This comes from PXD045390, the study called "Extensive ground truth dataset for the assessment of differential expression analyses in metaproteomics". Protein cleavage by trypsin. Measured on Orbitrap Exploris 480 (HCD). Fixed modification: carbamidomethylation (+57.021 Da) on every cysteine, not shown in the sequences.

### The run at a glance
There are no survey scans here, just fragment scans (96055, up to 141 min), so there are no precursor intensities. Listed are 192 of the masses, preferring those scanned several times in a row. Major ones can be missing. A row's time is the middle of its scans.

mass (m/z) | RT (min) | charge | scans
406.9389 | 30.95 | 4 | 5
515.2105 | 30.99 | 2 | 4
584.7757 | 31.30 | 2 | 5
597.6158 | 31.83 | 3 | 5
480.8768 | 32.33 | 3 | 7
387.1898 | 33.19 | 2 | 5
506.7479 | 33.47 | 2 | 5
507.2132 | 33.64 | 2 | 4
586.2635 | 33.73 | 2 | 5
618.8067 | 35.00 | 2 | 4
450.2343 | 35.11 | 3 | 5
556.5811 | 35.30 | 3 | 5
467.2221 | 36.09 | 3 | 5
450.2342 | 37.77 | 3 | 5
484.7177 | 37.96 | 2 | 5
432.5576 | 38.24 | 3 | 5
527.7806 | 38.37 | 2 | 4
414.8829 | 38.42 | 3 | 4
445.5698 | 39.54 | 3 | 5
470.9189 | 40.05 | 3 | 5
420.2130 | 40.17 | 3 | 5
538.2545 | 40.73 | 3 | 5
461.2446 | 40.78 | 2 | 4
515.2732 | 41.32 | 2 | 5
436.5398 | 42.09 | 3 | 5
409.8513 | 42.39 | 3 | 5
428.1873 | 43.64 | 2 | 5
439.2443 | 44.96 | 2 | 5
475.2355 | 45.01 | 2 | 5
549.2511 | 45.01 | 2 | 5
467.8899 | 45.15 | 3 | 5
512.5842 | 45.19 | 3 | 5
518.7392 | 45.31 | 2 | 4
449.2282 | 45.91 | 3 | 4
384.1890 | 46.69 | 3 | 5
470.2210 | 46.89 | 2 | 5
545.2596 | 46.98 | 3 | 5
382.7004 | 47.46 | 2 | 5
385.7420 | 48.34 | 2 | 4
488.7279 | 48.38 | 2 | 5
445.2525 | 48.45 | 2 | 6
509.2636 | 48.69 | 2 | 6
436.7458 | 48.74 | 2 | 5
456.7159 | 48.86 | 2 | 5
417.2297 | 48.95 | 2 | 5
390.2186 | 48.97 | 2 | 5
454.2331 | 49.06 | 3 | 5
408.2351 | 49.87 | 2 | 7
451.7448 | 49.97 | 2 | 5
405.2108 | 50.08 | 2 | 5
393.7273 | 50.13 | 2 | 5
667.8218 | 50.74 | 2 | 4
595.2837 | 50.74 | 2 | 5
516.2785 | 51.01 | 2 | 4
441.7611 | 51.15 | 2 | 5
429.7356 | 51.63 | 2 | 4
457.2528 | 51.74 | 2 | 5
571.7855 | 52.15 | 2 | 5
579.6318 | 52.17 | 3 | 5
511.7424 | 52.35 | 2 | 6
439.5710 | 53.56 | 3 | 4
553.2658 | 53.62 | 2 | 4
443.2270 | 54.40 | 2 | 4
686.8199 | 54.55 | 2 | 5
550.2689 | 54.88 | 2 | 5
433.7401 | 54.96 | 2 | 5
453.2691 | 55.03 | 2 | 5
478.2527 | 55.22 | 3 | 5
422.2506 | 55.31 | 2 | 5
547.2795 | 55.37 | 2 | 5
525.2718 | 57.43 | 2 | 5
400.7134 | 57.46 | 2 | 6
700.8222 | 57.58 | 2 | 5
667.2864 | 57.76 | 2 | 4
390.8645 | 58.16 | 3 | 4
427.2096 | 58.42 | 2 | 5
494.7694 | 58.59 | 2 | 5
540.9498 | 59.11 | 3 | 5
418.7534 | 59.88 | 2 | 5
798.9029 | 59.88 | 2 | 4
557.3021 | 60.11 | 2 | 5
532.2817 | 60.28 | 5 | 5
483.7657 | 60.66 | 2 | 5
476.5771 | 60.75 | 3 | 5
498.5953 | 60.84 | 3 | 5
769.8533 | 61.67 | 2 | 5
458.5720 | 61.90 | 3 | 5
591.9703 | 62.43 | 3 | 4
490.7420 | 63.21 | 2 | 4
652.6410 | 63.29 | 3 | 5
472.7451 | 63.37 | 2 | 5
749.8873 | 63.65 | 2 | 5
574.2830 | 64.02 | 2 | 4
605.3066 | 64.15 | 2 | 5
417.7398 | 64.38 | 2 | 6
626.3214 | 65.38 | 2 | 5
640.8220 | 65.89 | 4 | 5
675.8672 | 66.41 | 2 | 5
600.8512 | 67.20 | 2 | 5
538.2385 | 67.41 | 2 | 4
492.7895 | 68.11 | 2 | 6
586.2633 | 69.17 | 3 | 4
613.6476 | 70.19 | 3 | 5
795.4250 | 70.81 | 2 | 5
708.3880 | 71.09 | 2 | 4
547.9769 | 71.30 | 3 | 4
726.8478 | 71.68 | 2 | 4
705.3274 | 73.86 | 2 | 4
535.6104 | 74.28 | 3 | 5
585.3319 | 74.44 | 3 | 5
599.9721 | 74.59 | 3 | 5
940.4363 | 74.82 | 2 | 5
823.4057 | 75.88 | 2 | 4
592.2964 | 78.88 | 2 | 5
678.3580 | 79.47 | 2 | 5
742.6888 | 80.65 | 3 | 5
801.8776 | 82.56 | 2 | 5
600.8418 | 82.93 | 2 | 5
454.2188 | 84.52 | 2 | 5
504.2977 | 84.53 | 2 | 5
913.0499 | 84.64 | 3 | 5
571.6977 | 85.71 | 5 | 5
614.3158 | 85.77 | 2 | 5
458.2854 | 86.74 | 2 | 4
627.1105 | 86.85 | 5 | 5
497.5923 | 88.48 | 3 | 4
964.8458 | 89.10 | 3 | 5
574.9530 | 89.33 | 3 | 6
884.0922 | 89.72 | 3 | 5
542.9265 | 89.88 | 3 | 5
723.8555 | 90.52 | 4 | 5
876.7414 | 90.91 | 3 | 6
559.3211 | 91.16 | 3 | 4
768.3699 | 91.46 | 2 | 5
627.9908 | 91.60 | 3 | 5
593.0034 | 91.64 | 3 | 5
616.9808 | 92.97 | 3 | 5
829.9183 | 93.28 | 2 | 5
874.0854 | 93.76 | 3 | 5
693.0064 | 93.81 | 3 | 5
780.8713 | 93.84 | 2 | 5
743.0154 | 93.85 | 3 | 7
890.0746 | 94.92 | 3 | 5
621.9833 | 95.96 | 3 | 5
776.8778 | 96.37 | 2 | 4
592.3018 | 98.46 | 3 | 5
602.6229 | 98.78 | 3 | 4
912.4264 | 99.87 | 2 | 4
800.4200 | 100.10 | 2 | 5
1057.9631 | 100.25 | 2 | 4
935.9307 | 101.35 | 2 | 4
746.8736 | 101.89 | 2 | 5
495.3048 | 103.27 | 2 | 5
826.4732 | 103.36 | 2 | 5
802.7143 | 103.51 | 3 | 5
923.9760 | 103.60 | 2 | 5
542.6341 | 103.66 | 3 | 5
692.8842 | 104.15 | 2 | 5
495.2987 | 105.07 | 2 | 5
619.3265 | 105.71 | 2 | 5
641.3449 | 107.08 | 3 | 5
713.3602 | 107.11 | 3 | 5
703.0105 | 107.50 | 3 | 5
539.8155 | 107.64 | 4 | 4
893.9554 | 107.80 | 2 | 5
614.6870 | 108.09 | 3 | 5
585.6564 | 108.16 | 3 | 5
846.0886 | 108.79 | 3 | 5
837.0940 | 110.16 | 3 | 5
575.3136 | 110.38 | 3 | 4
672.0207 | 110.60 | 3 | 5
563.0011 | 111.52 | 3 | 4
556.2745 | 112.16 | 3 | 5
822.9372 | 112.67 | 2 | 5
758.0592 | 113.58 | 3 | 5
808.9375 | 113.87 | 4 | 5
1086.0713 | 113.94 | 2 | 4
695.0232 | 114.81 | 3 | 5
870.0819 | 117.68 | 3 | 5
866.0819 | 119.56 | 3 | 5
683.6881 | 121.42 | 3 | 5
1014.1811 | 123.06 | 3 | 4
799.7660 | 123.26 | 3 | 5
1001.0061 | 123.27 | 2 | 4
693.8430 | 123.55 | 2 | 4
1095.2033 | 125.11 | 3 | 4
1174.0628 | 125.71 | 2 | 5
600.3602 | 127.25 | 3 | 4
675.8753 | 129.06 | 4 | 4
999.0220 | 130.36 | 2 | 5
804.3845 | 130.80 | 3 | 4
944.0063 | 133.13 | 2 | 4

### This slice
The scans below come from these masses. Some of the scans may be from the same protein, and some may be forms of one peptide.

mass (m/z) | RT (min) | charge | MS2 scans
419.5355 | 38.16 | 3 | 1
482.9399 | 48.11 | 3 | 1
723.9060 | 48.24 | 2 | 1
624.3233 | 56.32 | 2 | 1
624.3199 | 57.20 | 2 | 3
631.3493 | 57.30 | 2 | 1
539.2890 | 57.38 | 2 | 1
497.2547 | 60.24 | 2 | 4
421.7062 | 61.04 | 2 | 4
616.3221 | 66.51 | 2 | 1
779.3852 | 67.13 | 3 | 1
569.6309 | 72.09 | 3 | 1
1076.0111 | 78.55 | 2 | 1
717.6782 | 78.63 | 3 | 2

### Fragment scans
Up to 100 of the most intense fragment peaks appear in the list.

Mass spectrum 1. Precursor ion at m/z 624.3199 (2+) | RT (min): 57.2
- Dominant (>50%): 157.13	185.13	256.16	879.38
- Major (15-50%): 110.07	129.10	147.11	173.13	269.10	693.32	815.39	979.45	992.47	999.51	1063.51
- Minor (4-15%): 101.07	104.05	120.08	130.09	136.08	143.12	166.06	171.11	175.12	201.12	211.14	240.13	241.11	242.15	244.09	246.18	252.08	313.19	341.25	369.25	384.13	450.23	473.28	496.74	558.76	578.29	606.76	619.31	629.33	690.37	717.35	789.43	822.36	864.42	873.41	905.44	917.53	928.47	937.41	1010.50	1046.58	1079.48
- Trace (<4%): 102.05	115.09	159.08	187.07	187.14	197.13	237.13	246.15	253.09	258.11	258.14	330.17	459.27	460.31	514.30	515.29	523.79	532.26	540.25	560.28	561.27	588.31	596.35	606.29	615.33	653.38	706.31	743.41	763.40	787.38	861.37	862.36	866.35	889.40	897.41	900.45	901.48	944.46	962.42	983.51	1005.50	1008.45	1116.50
Annotated peaks: 147.11 is y1+ +K | 246.18 is y2+ +V | 450.23 is y4+ +GM(+15.99) | 578.29 is y5+ +Q | 693.32 is y6+ +D | 822.36 is y7+ +E | 879.38 is y8+ +G | 992.47 is y9+ +L | 496.74 is y9++ | 1063.51 is y10+ +A | 532.26 is y10++ | 185.13 is b2+ +AI | 256.16 is b3+ +A | 369.25 is b4+ +L | 129.10 is y1-H2O+ | 130.09 is y1-NH3+ | 514.30 is y5-CH4SO+ | 561.27 is y5-NH3+ | 629.33 is y6-CH4SO+ | 815.39 is y8-CH4SO+ | 861.37 is y8-H2O+ | 862.36 is y8-NH3+ | 928.47 is y9-CH4SO+ | 999.51 is y10-CH4SO+ | 157.13 is a2+ | 341.25 is a4+ | 159.08 is internal-GE-CO | 187.07 is internal-GE | 244.09 is internal-DQ | 101.07 is imm(Q) | 102.05 is imm(E) | 104.05 is imm(M)
Suggested sequence: AIALGEDQGM(+15.99)VK
Posterior probability: 99%
Likely co-fragmented peptide: AVAAGM(+15.99)NPM(+15.99)DLK (2+, m/z 625.30): 171.11 is b2+ | 242.15 is b3+ | 313.19 is b4+ | 619.31 is y5+ | 937.41 is y8+ | 1079.48 is y10+

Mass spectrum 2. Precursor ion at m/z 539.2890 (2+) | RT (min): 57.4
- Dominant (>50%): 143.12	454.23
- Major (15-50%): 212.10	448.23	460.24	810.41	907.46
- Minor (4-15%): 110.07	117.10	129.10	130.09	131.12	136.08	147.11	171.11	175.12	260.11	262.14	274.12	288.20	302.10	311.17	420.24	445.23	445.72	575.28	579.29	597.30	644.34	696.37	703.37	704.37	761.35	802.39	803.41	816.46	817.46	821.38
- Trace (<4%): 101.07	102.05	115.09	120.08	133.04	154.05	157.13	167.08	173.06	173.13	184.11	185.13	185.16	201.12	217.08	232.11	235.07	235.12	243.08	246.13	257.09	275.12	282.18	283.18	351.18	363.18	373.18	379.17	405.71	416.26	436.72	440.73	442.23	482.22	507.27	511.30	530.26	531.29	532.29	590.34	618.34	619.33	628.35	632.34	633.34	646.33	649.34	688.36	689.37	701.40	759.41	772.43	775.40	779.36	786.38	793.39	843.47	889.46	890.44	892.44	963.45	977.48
Annotated peaks: 147.11 is y1+ +K | 262.14 is y2+ +D | 363.18 is y3+ +T | 460.24 is y4+ +P | 597.30 is y5+ +H | 696.37 is y6+ +V | 810.41 is y7+ +N | 405.71 is y7++ | 907.46 is y8+ +P | 454.23 is y8++ | 171.11 is b2+ +GL | 618.34 is b6+ | 129.10 is y1-H2O+ | 130.09 is y1-NH3+ | 442.23 is y4-H2O+ | 579.29 is y5-H2O+ | 890.44 is y8-NH3+ | 445.23 is y8-H2O++ | 445.72 is y8-NH3++ | 143.12 is a2+ | 590.34 is a6+ | 184.11 is internal-PN-CO | 212.10 is internal-PN | 217.08 is internal-TD | 235.12 is internal-HP | 311.17 is internal-PNV | 351.18 is internal-NVH | 448.23 is internal-PNVH | 646.33 is internal-PNVHPT | 110.07 is imm(H)
Suggested sequence: GLPNVHPTDK
Posterior probability: 99%

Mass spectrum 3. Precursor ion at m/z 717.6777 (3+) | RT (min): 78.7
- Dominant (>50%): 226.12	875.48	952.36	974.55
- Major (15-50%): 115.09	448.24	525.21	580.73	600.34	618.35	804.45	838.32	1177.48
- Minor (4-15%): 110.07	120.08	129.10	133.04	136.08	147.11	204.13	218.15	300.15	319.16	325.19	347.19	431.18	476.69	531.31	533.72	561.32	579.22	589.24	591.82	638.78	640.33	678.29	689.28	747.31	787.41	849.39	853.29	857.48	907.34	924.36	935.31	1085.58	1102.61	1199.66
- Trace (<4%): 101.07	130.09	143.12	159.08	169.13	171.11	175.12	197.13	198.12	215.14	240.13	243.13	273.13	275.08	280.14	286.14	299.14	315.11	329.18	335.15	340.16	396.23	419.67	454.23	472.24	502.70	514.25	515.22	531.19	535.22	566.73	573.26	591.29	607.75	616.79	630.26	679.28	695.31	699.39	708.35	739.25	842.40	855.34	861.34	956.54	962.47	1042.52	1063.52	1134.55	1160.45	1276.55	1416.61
Annotated peaks: 147.11 is y1+ +K | 218.15 is y2+ +A | 347.19 is y3+ +E | 448.24 is y4+ +T | 561.32 is y5+ +I | 618.35 is y6+ +G | 804.45 is y8+ +SV | 875.48 is y9+ +A | 974.55 is y10+ +V | 1102.61 is y11+ +Q | 1199.66 is y12+ +P | 600.34 is y12++ | 197.13 is b2+ +VP | 515.22 is b5+ +GCT | 678.29 is b6+ +Y | 838.32 is b7+ +C | 952.36 is b8+ +N | 1177.48 is b10+ +PQ | 1276.55 is b11+ +V | 129.10 is y1-H2O+ | 130.09 is y1-NH3+ | 329.18 is y3-H2O+ | 787.41 is y8-NH3+ | 857.48 is y9-H2O+ | 956.54 is y10-H2O+ | 1085.58 is y11-NH3+ | 591.82 is y12-NH3++ | 1160.45 is b10-NH3+ | 1416.61 is b13-H2O+ | 169.13 is a2+ | 924.36 is a8+ | 143.12 is internal-VA-CO | 159.08 is internal-AS | 171.11 is internal-VA | 198.12 is internal-PQ-CO | 215.14 is internal-IT | 226.12 is internal-PQ | 275.08 is internal-CN | 315.11 is internal-PGC | 325.19 is internal-PQV | 340.16 is internal-NPQ | 396.23 is internal-PQVA | 579.22 is internal-PGCTY | 739.25 is internal-PGCTYC | 101.07 is imm(Q) | 133.04 is imm(C(cam)) | 136.08 is imm(Y)
Suggested sequence: VPGCTYCNPQVASVGITEAK
Posterior probability: 50%
Not ruled out: VPGCTYCNPQVASVGLTEAK 50%

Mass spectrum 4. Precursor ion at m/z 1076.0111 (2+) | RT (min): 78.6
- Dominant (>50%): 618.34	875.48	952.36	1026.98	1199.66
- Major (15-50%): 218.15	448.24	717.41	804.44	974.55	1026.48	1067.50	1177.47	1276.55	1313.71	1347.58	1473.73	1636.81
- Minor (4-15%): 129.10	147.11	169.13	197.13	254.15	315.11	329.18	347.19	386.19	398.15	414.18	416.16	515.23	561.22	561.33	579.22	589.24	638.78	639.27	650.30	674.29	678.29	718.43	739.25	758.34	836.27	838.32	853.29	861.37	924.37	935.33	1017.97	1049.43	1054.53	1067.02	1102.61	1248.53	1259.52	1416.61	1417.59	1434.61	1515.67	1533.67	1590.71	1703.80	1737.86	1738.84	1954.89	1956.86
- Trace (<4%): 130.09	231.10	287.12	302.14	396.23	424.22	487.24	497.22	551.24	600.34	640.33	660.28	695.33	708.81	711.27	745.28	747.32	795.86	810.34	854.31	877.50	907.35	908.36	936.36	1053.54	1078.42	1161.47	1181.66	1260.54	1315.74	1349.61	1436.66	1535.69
Annotated peaks: 147.11 is y1+ +K | 218.15 is y2+ +A | 347.19 is y3+ +E | 448.24 is y4+ +T | 561.33 is y5+ +I | 618.34 is y6+ +G | 717.41 is y7+ +V | 804.44 is y8+ +S | 875.48 is y9+ +A | 974.55 is y10+ +V | 1102.61 is y11+ +Q | 1199.66 is y12+ +P | 600.34 is y12++ | 1313.71 is y13+ +N | 1473.73 is y14+ +C | 1636.81 is y15+ +Y | 1737.86 is y16+ +T | 1954.89 is y18+ +GC | 1026.48 is y19++ +P | 197.13 is b2+ +VP | 254.15 is b3+ +G | 414.18 is b4+ +C | 515.23 is b5+ +T | 678.29 is b6+ +Y | 838.32 is b7+ +C | 952.36 is b8+ +N | 1177.47 is b10+ +PQ | 1276.55 is b11+ +V | 1347.58 is b12+ +A | 1434.61 is b13+ +S | 1533.67 is b14+ +V | 1590.71 is b15+ +G | 1703.80 is b16+ +I | 129.10 is y1-H2O+ | 130.09 is y1-NH3+ | 329.18 is y3-H2O+ | 1181.66 is y12-H2O+ | 1017.97 is y19-NH3++ | 497.22 is b5-H2O+ | 660.28 is b6-H2O+ | 935.33 is b8-NH3+ | 1259.52 is b11-NH3+ | 1416.61 is b13-H2O+ | 1417.59 is b13-NH3+ | 1515.67 is b14-H2O+ | 169.13 is a2+ | 386.19 is a4+ | 650.30 is a6+ | 924.37 is a8+ | 1067.02 is precursor-H2O++ | 1067.50 is precursor-NH3++ | 231.10 is internal-TE | 302.14 is internal-TEA | 315.11 is internal-PGC | 396.23 is internal-PQVA | 416.16 is internal-PGCT | 579.22 is internal-PGCTY | 739.25 is internal-PGCTYC | 1026.98 is y19++ 13C
Suggested sequence: VPGCTYCNPQVASVGITEAK
Posterior probability: 50%
Not ruled out: VPGCTYCNPQVASVGLTEAK 50%

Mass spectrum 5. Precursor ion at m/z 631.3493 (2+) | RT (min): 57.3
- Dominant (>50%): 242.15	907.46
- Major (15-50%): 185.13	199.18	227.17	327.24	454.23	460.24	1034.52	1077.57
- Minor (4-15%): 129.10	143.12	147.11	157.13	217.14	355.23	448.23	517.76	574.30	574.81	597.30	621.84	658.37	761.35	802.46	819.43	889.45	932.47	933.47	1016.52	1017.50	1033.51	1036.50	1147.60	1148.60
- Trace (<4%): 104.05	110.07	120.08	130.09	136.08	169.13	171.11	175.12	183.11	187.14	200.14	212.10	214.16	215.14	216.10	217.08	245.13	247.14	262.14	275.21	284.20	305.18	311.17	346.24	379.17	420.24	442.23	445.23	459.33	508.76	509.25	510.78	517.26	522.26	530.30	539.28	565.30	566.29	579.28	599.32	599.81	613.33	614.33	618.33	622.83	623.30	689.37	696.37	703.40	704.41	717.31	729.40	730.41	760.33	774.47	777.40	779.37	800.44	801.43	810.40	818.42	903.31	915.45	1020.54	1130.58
Relative to scan 2, this peptide measures about 184.12 Da heavier. Shared peaks include scan 2's y1+, y2+, y4+, y5+, y6+, y7+, y8+ and y8++. Moved by the same mass: scan 2's b2+ to 355.23 (b4+ here), b6+ to 802.46 (b8+ here).
Annotated peaks: 147.11 is y1+ +K | 262.14 is y2+ +D | 460.24 is y4+ +PT | 597.30 is y5+ +H | 696.37 is y6+ +V | 810.40 is y7+ +N | 907.46 is y8+ +P | 454.23 is y8++ | 1020.54 is y9+ +L | 510.78 is y9++ | 1077.57 is y10+ +G | 539.28 is y10++ | 1148.60 is y11+ +A | 574.81 is y11++ | 185.13 is b2+ +IA | 242.15 is b3+ +G | 355.23 is b4+ +L | 802.46 is b8+ | 129.10 is y1-H2O+ | 130.09 is y1-NH3+ | 442.23 is y4-H2O+ | 579.28 is y5-H2O+ | 889.45 is y8-H2O+ | 445.23 is y8-H2O++ | 1130.58 is y11-H2O+ | 566.29 is y11-NH3++ | 157.13 is a2+ | 214.16 is a3+ | 327.24 is a4+ | 774.47 is a8+ | 622.83 is precursor-NH3++ | 143.12 is internal-GL-CO | 171.11 is internal-GL | 212.10 is internal-PN | 217.08 is internal-TD | 311.17 is internal-PNV | 448.23 is internal-PNVH | 110.07 is imm(H)
Suggested sequence: IAGLPNVHPTDK
Posterior probability: 99%

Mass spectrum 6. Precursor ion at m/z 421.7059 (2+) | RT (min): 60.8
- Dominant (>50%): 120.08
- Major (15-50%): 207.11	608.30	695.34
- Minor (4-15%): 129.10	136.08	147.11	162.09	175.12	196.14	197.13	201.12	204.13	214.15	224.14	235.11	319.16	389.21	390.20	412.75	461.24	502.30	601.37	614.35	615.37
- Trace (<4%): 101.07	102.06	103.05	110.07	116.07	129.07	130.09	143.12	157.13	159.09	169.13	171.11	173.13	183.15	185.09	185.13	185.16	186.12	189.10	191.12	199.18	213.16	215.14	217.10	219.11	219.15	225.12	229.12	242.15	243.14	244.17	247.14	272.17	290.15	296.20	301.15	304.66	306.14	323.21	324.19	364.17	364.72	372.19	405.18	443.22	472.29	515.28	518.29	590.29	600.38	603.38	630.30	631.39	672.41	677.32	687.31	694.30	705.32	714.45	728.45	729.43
Annotated peaks: 147.11 is y1+ +K | 204.13 is y2+ +G | 319.16 is y3+ +N(+0.98) | 390.20 is y4+ +A | 461.24 is y5+ +A | 608.30 is y6+ +F | 304.66 is y6++ | 695.34 is y7+ +S | 235.11 is b2+ +FS | 129.10 is y1-H2O+ | 130.09 is y1-NH3+ | 186.12 is y2-H2O+ | 301.15 is y3-H2O+ | 372.19 is y4-H2O+ | 677.32 is y7-H2O+ | 217.10 is b2-H2O+ | 364.17 is b3-H2O+ | 207.11 is a2+ | 191.12 is internal-FA-CO | 219.11 is internal-FA | 290.15 is internal-FAA | 306.14 is internal-SFA | 405.18 is internal-FAAN(+0.98) | 120.08 is imm(F)
Suggested sequence: FSFAAN(+0.98)GK
Posterior probability: 99%

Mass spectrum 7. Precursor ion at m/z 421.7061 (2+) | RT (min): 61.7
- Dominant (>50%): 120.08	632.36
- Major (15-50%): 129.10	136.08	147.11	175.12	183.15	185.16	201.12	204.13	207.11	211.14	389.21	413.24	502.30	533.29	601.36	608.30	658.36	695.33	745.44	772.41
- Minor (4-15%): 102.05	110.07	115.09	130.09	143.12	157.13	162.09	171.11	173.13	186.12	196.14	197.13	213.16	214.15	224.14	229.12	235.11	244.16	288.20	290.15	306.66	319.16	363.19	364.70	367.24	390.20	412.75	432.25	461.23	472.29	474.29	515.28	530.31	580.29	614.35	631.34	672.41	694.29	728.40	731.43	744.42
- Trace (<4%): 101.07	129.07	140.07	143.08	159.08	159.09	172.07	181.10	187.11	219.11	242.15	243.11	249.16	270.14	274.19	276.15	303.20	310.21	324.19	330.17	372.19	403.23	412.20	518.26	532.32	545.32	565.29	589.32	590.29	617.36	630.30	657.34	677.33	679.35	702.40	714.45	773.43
Same precursor as scan 6. Shared peaks include that scan's b2+, y1+, y2+, y3+, y4+, y5+, y6+ and y7+.
Annotated peaks: 147.11 is y1+ +K | 204.13 is y2+ +G | 319.16 is y3+ +N(+0.98) | 390.20 is y4+ +A | 461.23 is y5+ +A | 608.30 is y6+ +F | 695.33 is y7+ +S | 235.11 is b2+ +FS | 129.10 is y1-H2O+ | 130.09 is y1-NH3+ | 186.12 is y2-H2O+ | 187.11 is y2-NH3+ | 372.19 is y4-H2O+ | 207.11 is a2+ | 120.08 is imm(F)
Suggested sequence: FSFAAN(+0.98)GK
Posterior probability: 99%

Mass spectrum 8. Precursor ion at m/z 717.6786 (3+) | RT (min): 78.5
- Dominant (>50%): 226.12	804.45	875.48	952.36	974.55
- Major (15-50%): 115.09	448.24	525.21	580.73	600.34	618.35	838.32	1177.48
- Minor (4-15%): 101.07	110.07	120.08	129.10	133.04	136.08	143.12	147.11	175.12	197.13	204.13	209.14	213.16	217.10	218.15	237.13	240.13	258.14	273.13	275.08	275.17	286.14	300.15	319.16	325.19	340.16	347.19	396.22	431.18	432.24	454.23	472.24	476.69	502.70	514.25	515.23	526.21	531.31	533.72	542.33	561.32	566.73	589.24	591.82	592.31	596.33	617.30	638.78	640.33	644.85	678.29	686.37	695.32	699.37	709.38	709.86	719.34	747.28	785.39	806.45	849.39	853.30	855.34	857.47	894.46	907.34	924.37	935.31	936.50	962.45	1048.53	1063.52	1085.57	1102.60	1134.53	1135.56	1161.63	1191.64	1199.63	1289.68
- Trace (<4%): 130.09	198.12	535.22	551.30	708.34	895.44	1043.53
Annotated peaks: 147.11 is y1+ +K | 218.15 is y2+ +A | 347.19 is y3+ +E | 448.24 is y4+ +T | 561.32 is y5+ +I | 618.35 is y6+ +G | 804.45 is y8+ +SV | 875.48 is y9+ +A | 974.55 is y10+ +V | 1102.60 is y11+ +Q | 600.34 is y12++ +P | 197.13 is b2+ +VP | 515.23 is b5+ +GCT | 678.29 is b6+ +Y | 838.32 is b7+ +C | 952.36 is b8+ +N | 1177.48 is b10+ +PQ | 129.10 is y1-H2O+ | 130.09 is y1-NH3+ | 857.47 is y9-H2O+ | 1085.57 is y11-NH3+ | 591.82 is y12-NH3++ | 924.37 is a8+ | 198.12 is internal-PQ-CO | 226.12 is internal-PQ | 240.13 is internal-VAS-H2O | 258.14 is internal-VAS | 275.08 is internal-CN | 325.19 is internal-PQV | 340.16 is internal-NPQ | 396.22 is internal-PQVA | 101.07 is imm(Q) | 133.04 is imm(C(cam)) | 136.08 is imm(Y)
Suggested sequence: VPGCTYCNPQVASVGITEAK
Posterior probability: 50%
Not ruled out: VPGCTYCNPQVASVGLTEAK 50%

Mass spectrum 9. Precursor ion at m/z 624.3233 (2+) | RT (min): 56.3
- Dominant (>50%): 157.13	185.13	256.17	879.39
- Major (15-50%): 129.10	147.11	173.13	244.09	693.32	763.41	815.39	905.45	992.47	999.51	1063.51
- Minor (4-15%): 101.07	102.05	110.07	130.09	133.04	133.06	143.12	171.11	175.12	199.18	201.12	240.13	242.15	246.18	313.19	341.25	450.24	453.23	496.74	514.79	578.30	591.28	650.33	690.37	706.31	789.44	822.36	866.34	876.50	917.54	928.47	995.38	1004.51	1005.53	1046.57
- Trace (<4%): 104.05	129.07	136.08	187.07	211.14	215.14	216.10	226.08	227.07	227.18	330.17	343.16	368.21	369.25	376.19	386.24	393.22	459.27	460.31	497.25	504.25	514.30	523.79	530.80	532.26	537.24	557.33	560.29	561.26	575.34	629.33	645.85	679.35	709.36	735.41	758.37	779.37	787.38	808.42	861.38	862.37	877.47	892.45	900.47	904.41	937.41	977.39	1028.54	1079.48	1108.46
Same precursor as scan 1. Recurring here: scan 1's y5+, y6+, y7+, y8+, y9+, y9++, y10+ and y10++.
Annotated peaks: 147.11 is y1+ +K | 246.18 is y2+ +V | 393.22 is y3+ +M(+15.99) | 450.24 is y4+ +G | 578.30 is y5+ +Q | 693.32 is y6+ +D | 822.36 is y7+ +E | 879.39 is y8+ +G | 992.47 is y9+ +L | 496.74 is y9++ | 1063.51 is y10+ +A | 532.26 is y10++ | 185.13 is b2+ +AI | 256.17 is b3+ +A | 369.25 is b4+ +L | 129.10 is y1-H2O+ | 130.09 is y1-NH3+ | 376.19 is y3-NH3+ | 386.24 is y4-CH4SO+ | 514.30 is y5-CH4SO+ | 561.26 is y5-NH3+ | 629.33 is y6-CH4SO+ | 758.37 is y7-CH4SO+ | 815.39 is y8-CH4SO+ | 861.38 is y8-H2O+ | 928.47 is y9-CH4SO+ | 999.51 is y10-CH4SO+ | 157.13 is a2+ | 341.25 is a4+ | 143.12 is internal-LG-CO | 171.11 is internal-LG | 187.07 is internal-GE | 216.10 is internal-DQ-CO | 242.15 is internal-ALG | 244.09 is internal-DQ | 101.07 is imm(Q) | 102.05 is imm(E) | 104.05 is imm(M) | 862.37 is y8-H2O+ 13C
Suggested sequence: AIALGEDQGM(+15.99)VK
Posterior probability: 90%
Likely co-fragmented peptide: IIGDHGGIIECDSQNSR (3+, m/z 624.29): 175.12 is y1+ | 227.18 is b2+ | 504.25 is y4+ | 591.28 is y5+ | 650.33 is b7+ | 706.31 is y6+ | 763.41 is b8+ | 866.34 is y7+ | 876.50 is b9+ | 995.38 is y8+ | 1005.53 is b10+ | 1108.46 is y9+

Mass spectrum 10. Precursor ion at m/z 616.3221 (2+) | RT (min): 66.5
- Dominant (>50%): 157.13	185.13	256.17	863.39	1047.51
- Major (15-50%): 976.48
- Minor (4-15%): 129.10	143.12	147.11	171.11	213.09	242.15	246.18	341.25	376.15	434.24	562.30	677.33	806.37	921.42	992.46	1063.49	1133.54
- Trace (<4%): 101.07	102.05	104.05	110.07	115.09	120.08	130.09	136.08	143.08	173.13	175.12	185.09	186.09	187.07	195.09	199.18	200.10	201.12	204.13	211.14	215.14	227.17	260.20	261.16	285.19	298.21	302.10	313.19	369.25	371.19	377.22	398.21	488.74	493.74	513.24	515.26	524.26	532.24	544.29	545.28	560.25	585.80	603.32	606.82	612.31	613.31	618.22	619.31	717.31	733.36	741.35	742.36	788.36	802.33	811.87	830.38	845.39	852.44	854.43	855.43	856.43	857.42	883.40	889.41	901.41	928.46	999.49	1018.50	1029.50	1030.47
Relative to scan 1, this peptide measures about 16.00 Da lighter. The peaks in common include that scan's b2+, b3+, b4+, y1+ and y2+. Moved by the same mass: scan 1's y4+ to 434.24, y5+ to 562.30, y6+ to 677.33, y7+ to 806.37, y8+ to 863.39.
Annotated peaks: 147.11 is y1+ +K | 246.18 is y2+ +V | 377.22 is y3+ +M | 434.24 is y4+ +G | 562.30 is y5+ +Q | 677.33 is y6+ +D | 806.37 is y7+ +E | 863.39 is y8+ +G | 976.48 is y9+ +L | 488.74 is y9++ | 1047.51 is y10+ +A | 524.26 is y10++ | 185.13 is b2+ +AI | 256.17 is b3+ +A | 369.25 is b4+ +L | 129.10 is y1-H2O+ | 130.09 is y1-NH3+ | 545.28 is y5-NH3+ | 788.36 is y7-H2O+ | 845.39 is y8-H2O+ | 1029.50 is y10-H2O+ | 515.26 is y10-H2O++ | 157.13 is a2+ | 341.25 is a4+ | 186.09 is internal-QG | 187.07 is internal-GE | 298.21 is internal-IAL | 302.10 is internal-GED | 371.19 is internal-ALGE | 101.07 is imm(Q) | 102.05 is imm(E) | 104.05 is imm(M)
Suggested sequence: AIALGEDQGMVK
Posterior probability: 99%
Likely co-fragmented peptide: AVAAGMNPM(+15.99)DLK (2+, m/z 617.30): 171.11 is b2+ | 242.15 is b3+ | 260.20 is y2+ | 313.19 is b4+ | 619.31 is y5+ | 921.42 is y8+ | 992.46 is y9+ | 1063.49 is y10+

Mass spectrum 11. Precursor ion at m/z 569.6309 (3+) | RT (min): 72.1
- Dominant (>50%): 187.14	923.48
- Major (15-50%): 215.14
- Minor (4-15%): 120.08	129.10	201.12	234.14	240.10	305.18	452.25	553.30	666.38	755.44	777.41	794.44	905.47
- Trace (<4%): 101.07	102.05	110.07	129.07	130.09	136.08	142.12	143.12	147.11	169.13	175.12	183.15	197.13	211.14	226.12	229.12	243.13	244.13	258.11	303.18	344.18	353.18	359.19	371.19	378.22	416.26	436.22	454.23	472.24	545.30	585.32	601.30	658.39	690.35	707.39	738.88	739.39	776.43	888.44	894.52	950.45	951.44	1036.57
Annotated peaks: no ion series assigned
Suggested sequence: not identified
Part of the spectrum fits: TIEQLTFASK (2+, m/z 569.31): 147.11 is y1+ | 215.14 is b2+ | 234.14 is y2+ | 305.18 is y3+ | 344.18 is b3+ | 452.25 is y4+ | 472.24 is b4+ | 553.30 is y5+ | 585.32 is b5+ | 666.38 is y6+ | 794.44 is y7+ | 923.48 is y8+ | 1036.57 is y9+

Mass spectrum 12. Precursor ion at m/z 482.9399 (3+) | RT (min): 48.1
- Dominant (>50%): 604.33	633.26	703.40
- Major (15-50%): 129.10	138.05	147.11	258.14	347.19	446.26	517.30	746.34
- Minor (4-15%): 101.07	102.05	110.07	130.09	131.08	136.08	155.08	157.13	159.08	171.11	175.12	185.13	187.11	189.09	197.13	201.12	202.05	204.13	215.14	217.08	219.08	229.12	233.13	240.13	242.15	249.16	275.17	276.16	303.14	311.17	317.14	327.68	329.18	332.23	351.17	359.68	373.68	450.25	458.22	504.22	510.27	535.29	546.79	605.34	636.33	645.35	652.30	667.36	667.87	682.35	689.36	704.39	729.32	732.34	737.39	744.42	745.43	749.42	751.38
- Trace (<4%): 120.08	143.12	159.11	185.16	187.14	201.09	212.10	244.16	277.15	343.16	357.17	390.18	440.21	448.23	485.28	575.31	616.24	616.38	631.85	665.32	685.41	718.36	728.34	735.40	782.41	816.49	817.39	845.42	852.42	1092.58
Compared with scan 5, the neutral mass is about 185.11 Da heavier. Shared peaks include scan 5's b2+, b3+ and y1+. Shifted by that mass, divided by the ion's charge: that scan's y4+ to 645.35 (y6+ here), y5+ to 782.41 (y7+ here), y8+ to 1092.58 (y10+ here), y8++ to 546.79 (y10++ here), y10++ to 631.85 (y12++ here).
Annotated peaks: 147.11 is y1+ +K | 204.13 is y2+ +G | 332.23 is y3+ +K | 645.35 is y6+ +PTD | 782.41 is y7+ +H | 1092.58 is y10+ +PNV | 546.79 is y10++ | 631.85 is y12++ +GL | 667.36 is y13++ +A | 185.13 is b2+ +IA | 242.15 is b3+ +G | 129.10 is y1-H2O+ | 130.09 is y1-NH3+ | 187.11 is y2-NH3+ | 157.13 is a2+ | 110.07 is imm(H) | 667.87 is y13++ 13C
Suggested sequence: IAGLPNVHPTDKGK
Posterior probability: 90%
Likely co-fragmented peptide: M(+15.99)NKNELVSAVAEK (3+, m/z 483.58): 276.16 is y2+ | 347.19 is y3+ | 390.18 is b3+ | 446.26 is y4+ | 504.22 is b4+ | 517.30 is y5+ | 604.33 is y6+ | 633.26 is b5+ | 703.40 is y7+ | 746.34 is b6+

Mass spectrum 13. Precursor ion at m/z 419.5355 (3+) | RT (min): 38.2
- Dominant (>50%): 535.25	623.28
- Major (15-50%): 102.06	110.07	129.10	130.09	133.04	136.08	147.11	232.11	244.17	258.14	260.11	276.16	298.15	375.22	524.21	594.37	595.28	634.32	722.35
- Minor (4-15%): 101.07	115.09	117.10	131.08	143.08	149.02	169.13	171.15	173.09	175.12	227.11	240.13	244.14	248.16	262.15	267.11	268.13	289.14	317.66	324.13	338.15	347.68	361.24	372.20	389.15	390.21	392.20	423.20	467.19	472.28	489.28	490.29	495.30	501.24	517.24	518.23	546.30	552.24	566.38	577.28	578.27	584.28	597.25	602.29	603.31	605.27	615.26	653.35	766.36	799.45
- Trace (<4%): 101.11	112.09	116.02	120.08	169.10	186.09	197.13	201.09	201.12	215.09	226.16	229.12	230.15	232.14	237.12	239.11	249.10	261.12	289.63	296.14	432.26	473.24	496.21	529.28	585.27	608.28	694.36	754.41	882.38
Annotated peaks: 147.11 is y1+ +K | 276.16 is y2+ +E | 375.22 is y3+ +V | 535.25 is y4+ +C | 268.13 is y4++ | 634.32 is y5+ +V | 317.66 is y5++ | 201.09 is b2+ +AE | 338.15 is b3+ +H | 467.19 is b4+ +E | 524.21 is b5+ +G | 623.28 is b6+ +V | 722.35 is b7+ +V | 882.38 is b8+ +C | 129.10 is y1-H2O+ | 130.09 is y1-NH3+ | 258.14 is y2-H2O+ | 517.24 is y4-H2O+ | 518.23 is y4-NH3+ | 584.28 is y10-H2O++ | 605.27 is b6-H2O+ | 173.09 is a2+ | 496.21 is a5+ | 595.28 is a6+ | 694.36 is a7+ | 201.12 is internal-VE-CO | 229.12 is internal-VE | 232.11 is internal-VC-CO | 239.11 is internal-EH-CO | 249.10 is internal-EH-H2O | 260.11 is internal-VC | 267.11 is internal-EH | 324.13 is internal-HEG | 389.15 is internal-CVE | 423.20 is internal-HEGV | 101.11 is imm(K) | 102.06 is imm(E) | 110.07 is imm(H) | 133.04 is imm(C(cam))
Suggested sequence: AEHEGVVCVEK
Posterior probability: 99%

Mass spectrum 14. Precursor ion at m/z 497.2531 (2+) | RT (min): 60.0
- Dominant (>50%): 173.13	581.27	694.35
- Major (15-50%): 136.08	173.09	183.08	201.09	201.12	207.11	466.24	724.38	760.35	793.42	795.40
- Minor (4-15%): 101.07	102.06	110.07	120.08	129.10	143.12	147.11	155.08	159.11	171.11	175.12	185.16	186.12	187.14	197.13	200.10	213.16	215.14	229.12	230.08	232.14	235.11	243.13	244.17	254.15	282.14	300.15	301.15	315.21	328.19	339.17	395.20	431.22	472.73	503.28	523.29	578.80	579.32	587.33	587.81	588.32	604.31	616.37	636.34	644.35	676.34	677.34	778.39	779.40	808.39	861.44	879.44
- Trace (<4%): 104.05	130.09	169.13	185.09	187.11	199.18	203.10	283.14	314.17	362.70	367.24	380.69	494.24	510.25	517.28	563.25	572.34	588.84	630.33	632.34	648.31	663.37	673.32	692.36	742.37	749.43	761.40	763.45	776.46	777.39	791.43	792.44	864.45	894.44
Annotated peaks: 175.12 is y1+ +R | 232.14 is y2+ +G | 395.20 is y3+ +Y | 466.24 is y4+ +A | 581.27 is y5+ +D | 694.35 is y6+ +L | 793.42 is y7+ +V | 864.45 is y8+ +A | 201.09 is b2+ +EA | 300.15 is b3+ +V | 563.25 is y5-H2O+ | 676.34 is y6-H2O+ | 183.08 is b2-H2O+ | 282.14 is b3-H2O+ | 510.25 is b5-H2O+ | 102.06 is a1+ | 173.09 is a2+ | 143.12 is internal-AV-CO | 171.11 is internal-AV | 185.16 is internal-VL-CO | 201.12 is internal-LD-CO | 207.11 is internal-AY-CO | 213.16 is internal-VL | 229.12 is internal-LD | 235.11 is internal-AY | 328.19 is internal-VLD | 136.08 is imm(Y)
Suggested sequence: EAVLDAYGR
Posterior probability: 99%

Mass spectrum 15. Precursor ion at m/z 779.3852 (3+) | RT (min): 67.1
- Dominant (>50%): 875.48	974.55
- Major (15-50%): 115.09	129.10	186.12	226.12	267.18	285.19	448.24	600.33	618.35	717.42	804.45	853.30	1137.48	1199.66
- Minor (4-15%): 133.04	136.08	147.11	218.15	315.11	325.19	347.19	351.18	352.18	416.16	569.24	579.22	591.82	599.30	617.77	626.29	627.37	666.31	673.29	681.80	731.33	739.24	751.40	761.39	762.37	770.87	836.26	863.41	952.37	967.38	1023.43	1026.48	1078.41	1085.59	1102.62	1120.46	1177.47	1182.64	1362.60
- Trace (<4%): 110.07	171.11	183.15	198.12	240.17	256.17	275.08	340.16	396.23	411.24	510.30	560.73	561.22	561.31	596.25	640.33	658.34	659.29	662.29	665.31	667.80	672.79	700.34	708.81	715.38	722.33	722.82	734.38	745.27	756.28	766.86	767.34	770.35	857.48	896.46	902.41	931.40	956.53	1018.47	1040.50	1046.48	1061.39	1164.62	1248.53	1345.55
Annotated peaks: 147.11 is y1+ +K | 218.15 is y2+ +A | 347.19 is y3+ +E | 448.24 is y4+ +T | 561.31 is y5+ +I | 618.35 is y6+ +G | 717.42 is y7+ +V | 804.45 is y8+ +S | 875.48 is y9+ +A | 974.55 is y10+ +V | 1102.62 is y11+ +Q | 1199.66 is y12+ +P | 600.33 is y12++ | 1026.48 is y19++ | 186.12 is b2+ +GK | 285.19 is b3+ +V | 599.30 is b6+ +PGC | 700.34 is b7+ +T | 863.41 is b8+ +Y | 1023.43 is b9+ +C | 1137.48 is b10+ +N | 569.24 is b10++ | 617.77 is b11++ +P | 1362.60 is b12+ +Q | 681.80 is b12++ | 731.33 is b13++ +V | 766.86 is b14++ +A | 129.10 is y1-H2O+ | 857.48 is y9-H2O+ | 956.53 is y10-H2O+ | 1085.59 is y11-NH3+ | 1182.64 is y12-NH3+ | 591.82 is y12-NH3++ | 267.18 is b3-H2O+ | 1120.46 is b10-NH3+ | 560.73 is b10-NH3++ | 1345.55 is b12-NH3+ | 672.79 is b12-H2O++ | 673.29 is b12-NH3++ | 722.33 is b13-H2O++ | 722.82 is b13-NH3++ | 171.11 is internal-VA | 198.12 is internal-PQ-CO | 226.12 is internal-PQ | 275.08 is internal-CN | 315.11 is internal-PGC | 325.19 is internal-PQV | 340.16 is internal-NPQ | 396.23 is internal-PQVA | 416.16 is internal-PGCT | 579.22 is internal-PGCTY | 133.04 is imm(C(cam)) | 136.08 is imm(Y)
Suggested sequence: GKVPGCTYCNPQVASVGITEAK
Posterior probability: 50%
Not ruled out: GKVPGCTYCNPQVASVGLTEAK 50%

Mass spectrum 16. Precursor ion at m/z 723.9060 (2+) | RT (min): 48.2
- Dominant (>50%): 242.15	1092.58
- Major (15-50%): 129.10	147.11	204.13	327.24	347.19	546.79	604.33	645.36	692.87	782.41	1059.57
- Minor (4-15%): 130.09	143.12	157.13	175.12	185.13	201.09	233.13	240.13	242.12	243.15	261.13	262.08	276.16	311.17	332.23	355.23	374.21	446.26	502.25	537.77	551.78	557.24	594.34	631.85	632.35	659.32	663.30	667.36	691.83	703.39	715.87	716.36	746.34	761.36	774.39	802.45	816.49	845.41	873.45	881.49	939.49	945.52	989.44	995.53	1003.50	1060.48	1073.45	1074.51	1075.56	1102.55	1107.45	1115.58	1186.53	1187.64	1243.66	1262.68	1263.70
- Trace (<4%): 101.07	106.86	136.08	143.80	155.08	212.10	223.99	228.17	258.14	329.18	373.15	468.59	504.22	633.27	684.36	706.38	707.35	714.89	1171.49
Same neutral mass as scan 12, at another charge and at about the same time. Recurring here: scan 12's y2+, y3+, y6+, y7+, y10+, y10++, y12++ and y13++.
Annotated peaks: 147.11 is y1+ +K | 204.13 is y2+ +G | 332.23 is y3+ +K | 645.36 is y6+ +PTD | 782.41 is y7+ +H | 881.49 is y8+ +V | 995.53 is y9+ +N | 1092.58 is y10+ +P | 546.79 is y10++ | 1262.68 is y12+ +GL | 631.85 is y12++ | 667.36 is y13++ +A | 185.13 is b2+ +IA | 242.15 is b3+ +G | 355.23 is b4+ +L | 802.45 is b8+ | 1115.58 is b11+ +PTD | 1243.66 is b12+ +K | 129.10 is y1-H2O+ | 130.09 is y1-NH3+ | 1075.56 is y10-NH3+ | 1187.64 is y11-H2O+ | 594.34 is y11-H2O++ | 157.13 is a2+ | 327.24 is a4+ | 714.89 is precursor-H2O++ | 212.10 is internal-PN | 311.17 is internal-PNV | 243.15 is b3+ 13C | 632.35 is y12++ 13C
Suggested sequence: IAGLPNVHPTDKGK
Posterior probability: 99%
Likely co-fragmented peptide: M(+15.99)NKNELVSAVAEK (2+, m/z 724.87): 262.08 is b2+ | 276.16 is y2+ | 347.19 is y3+ | 446.26 is y4+ | 504.22 is b4+ | 604.33 is y6+ | 633.27 is b5+ | 703.39 is y7+ | 746.34 is b6+ | 816.49 is y8+ | 845.41 is b7+ | 945.52 is y9+ | 1059.57 is y10+

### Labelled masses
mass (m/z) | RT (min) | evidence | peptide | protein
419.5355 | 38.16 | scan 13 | AEHEGVVCVEK | Dihydrolipoyl dehydrogenase (Q1MH29)
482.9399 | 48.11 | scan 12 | IAGLPNVHPTDKGK | Dihydrolipoyl dehydrogenase (Q1MH29)
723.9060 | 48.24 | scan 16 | IAGLPNVHPTDKGK | Dihydrolipoyl dehydrogenase (Q1MH29)
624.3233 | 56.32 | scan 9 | AIALGEDQGM(+15.99)VK | Dihydrolipoyl dehydrogenase (Q1MH29)
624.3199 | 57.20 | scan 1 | AIALGEDQGM(+15.99)VK | Dihydrolipoyl dehydrogenase (Q1MH29)
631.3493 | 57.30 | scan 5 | IAGLPNVHPTDK | Dihydrolipoyl dehydrogenase (Q1MH29)
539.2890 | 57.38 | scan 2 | GLPNVHPTDK | Dihydrolipoyl dehydrogenase (Q1MH29)
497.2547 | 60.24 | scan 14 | EAVLDAYGR | Dihydrolipoyl dehydrogenase (Q1MH29)
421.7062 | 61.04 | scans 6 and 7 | FSFAAN(+0.98)GK | Dihydrolipoyl dehydrogenase (Q1MH29)
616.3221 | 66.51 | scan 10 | AIALGEDQGMVK | Dihydrolipoyl dehydrogenase (Q1MH29)
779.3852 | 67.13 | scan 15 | GKVPGCTYCNPQVASVGITEAK (I or L uncertain) | Dihydrolipoyl dehydrogenase (Q1MH29)
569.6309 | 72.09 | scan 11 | not assigned | -
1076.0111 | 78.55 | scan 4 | VPGCTYCNPQVASVGITEAK (I or L uncertain) | Dihydrolipoyl dehydrogenase (Q1MH29)
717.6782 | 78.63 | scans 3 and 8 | VPGCTYCNPQVASVGITEAK (I or L uncertain) | Dihydrolipoyl dehydrogenase (Q1MH29)

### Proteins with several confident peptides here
- Scans 1, 2, 3, 4, 5, 6, 7, 8, 9, 10, 12, 13, 14, 15 and 16: 9 peptides of Dihydrolipoyl dehydrogenase (RL2246, Q1MH29, Rhizobium johnstonii). These scans cover residues 338-382, 395-414 and 470-478 of its 482 residues.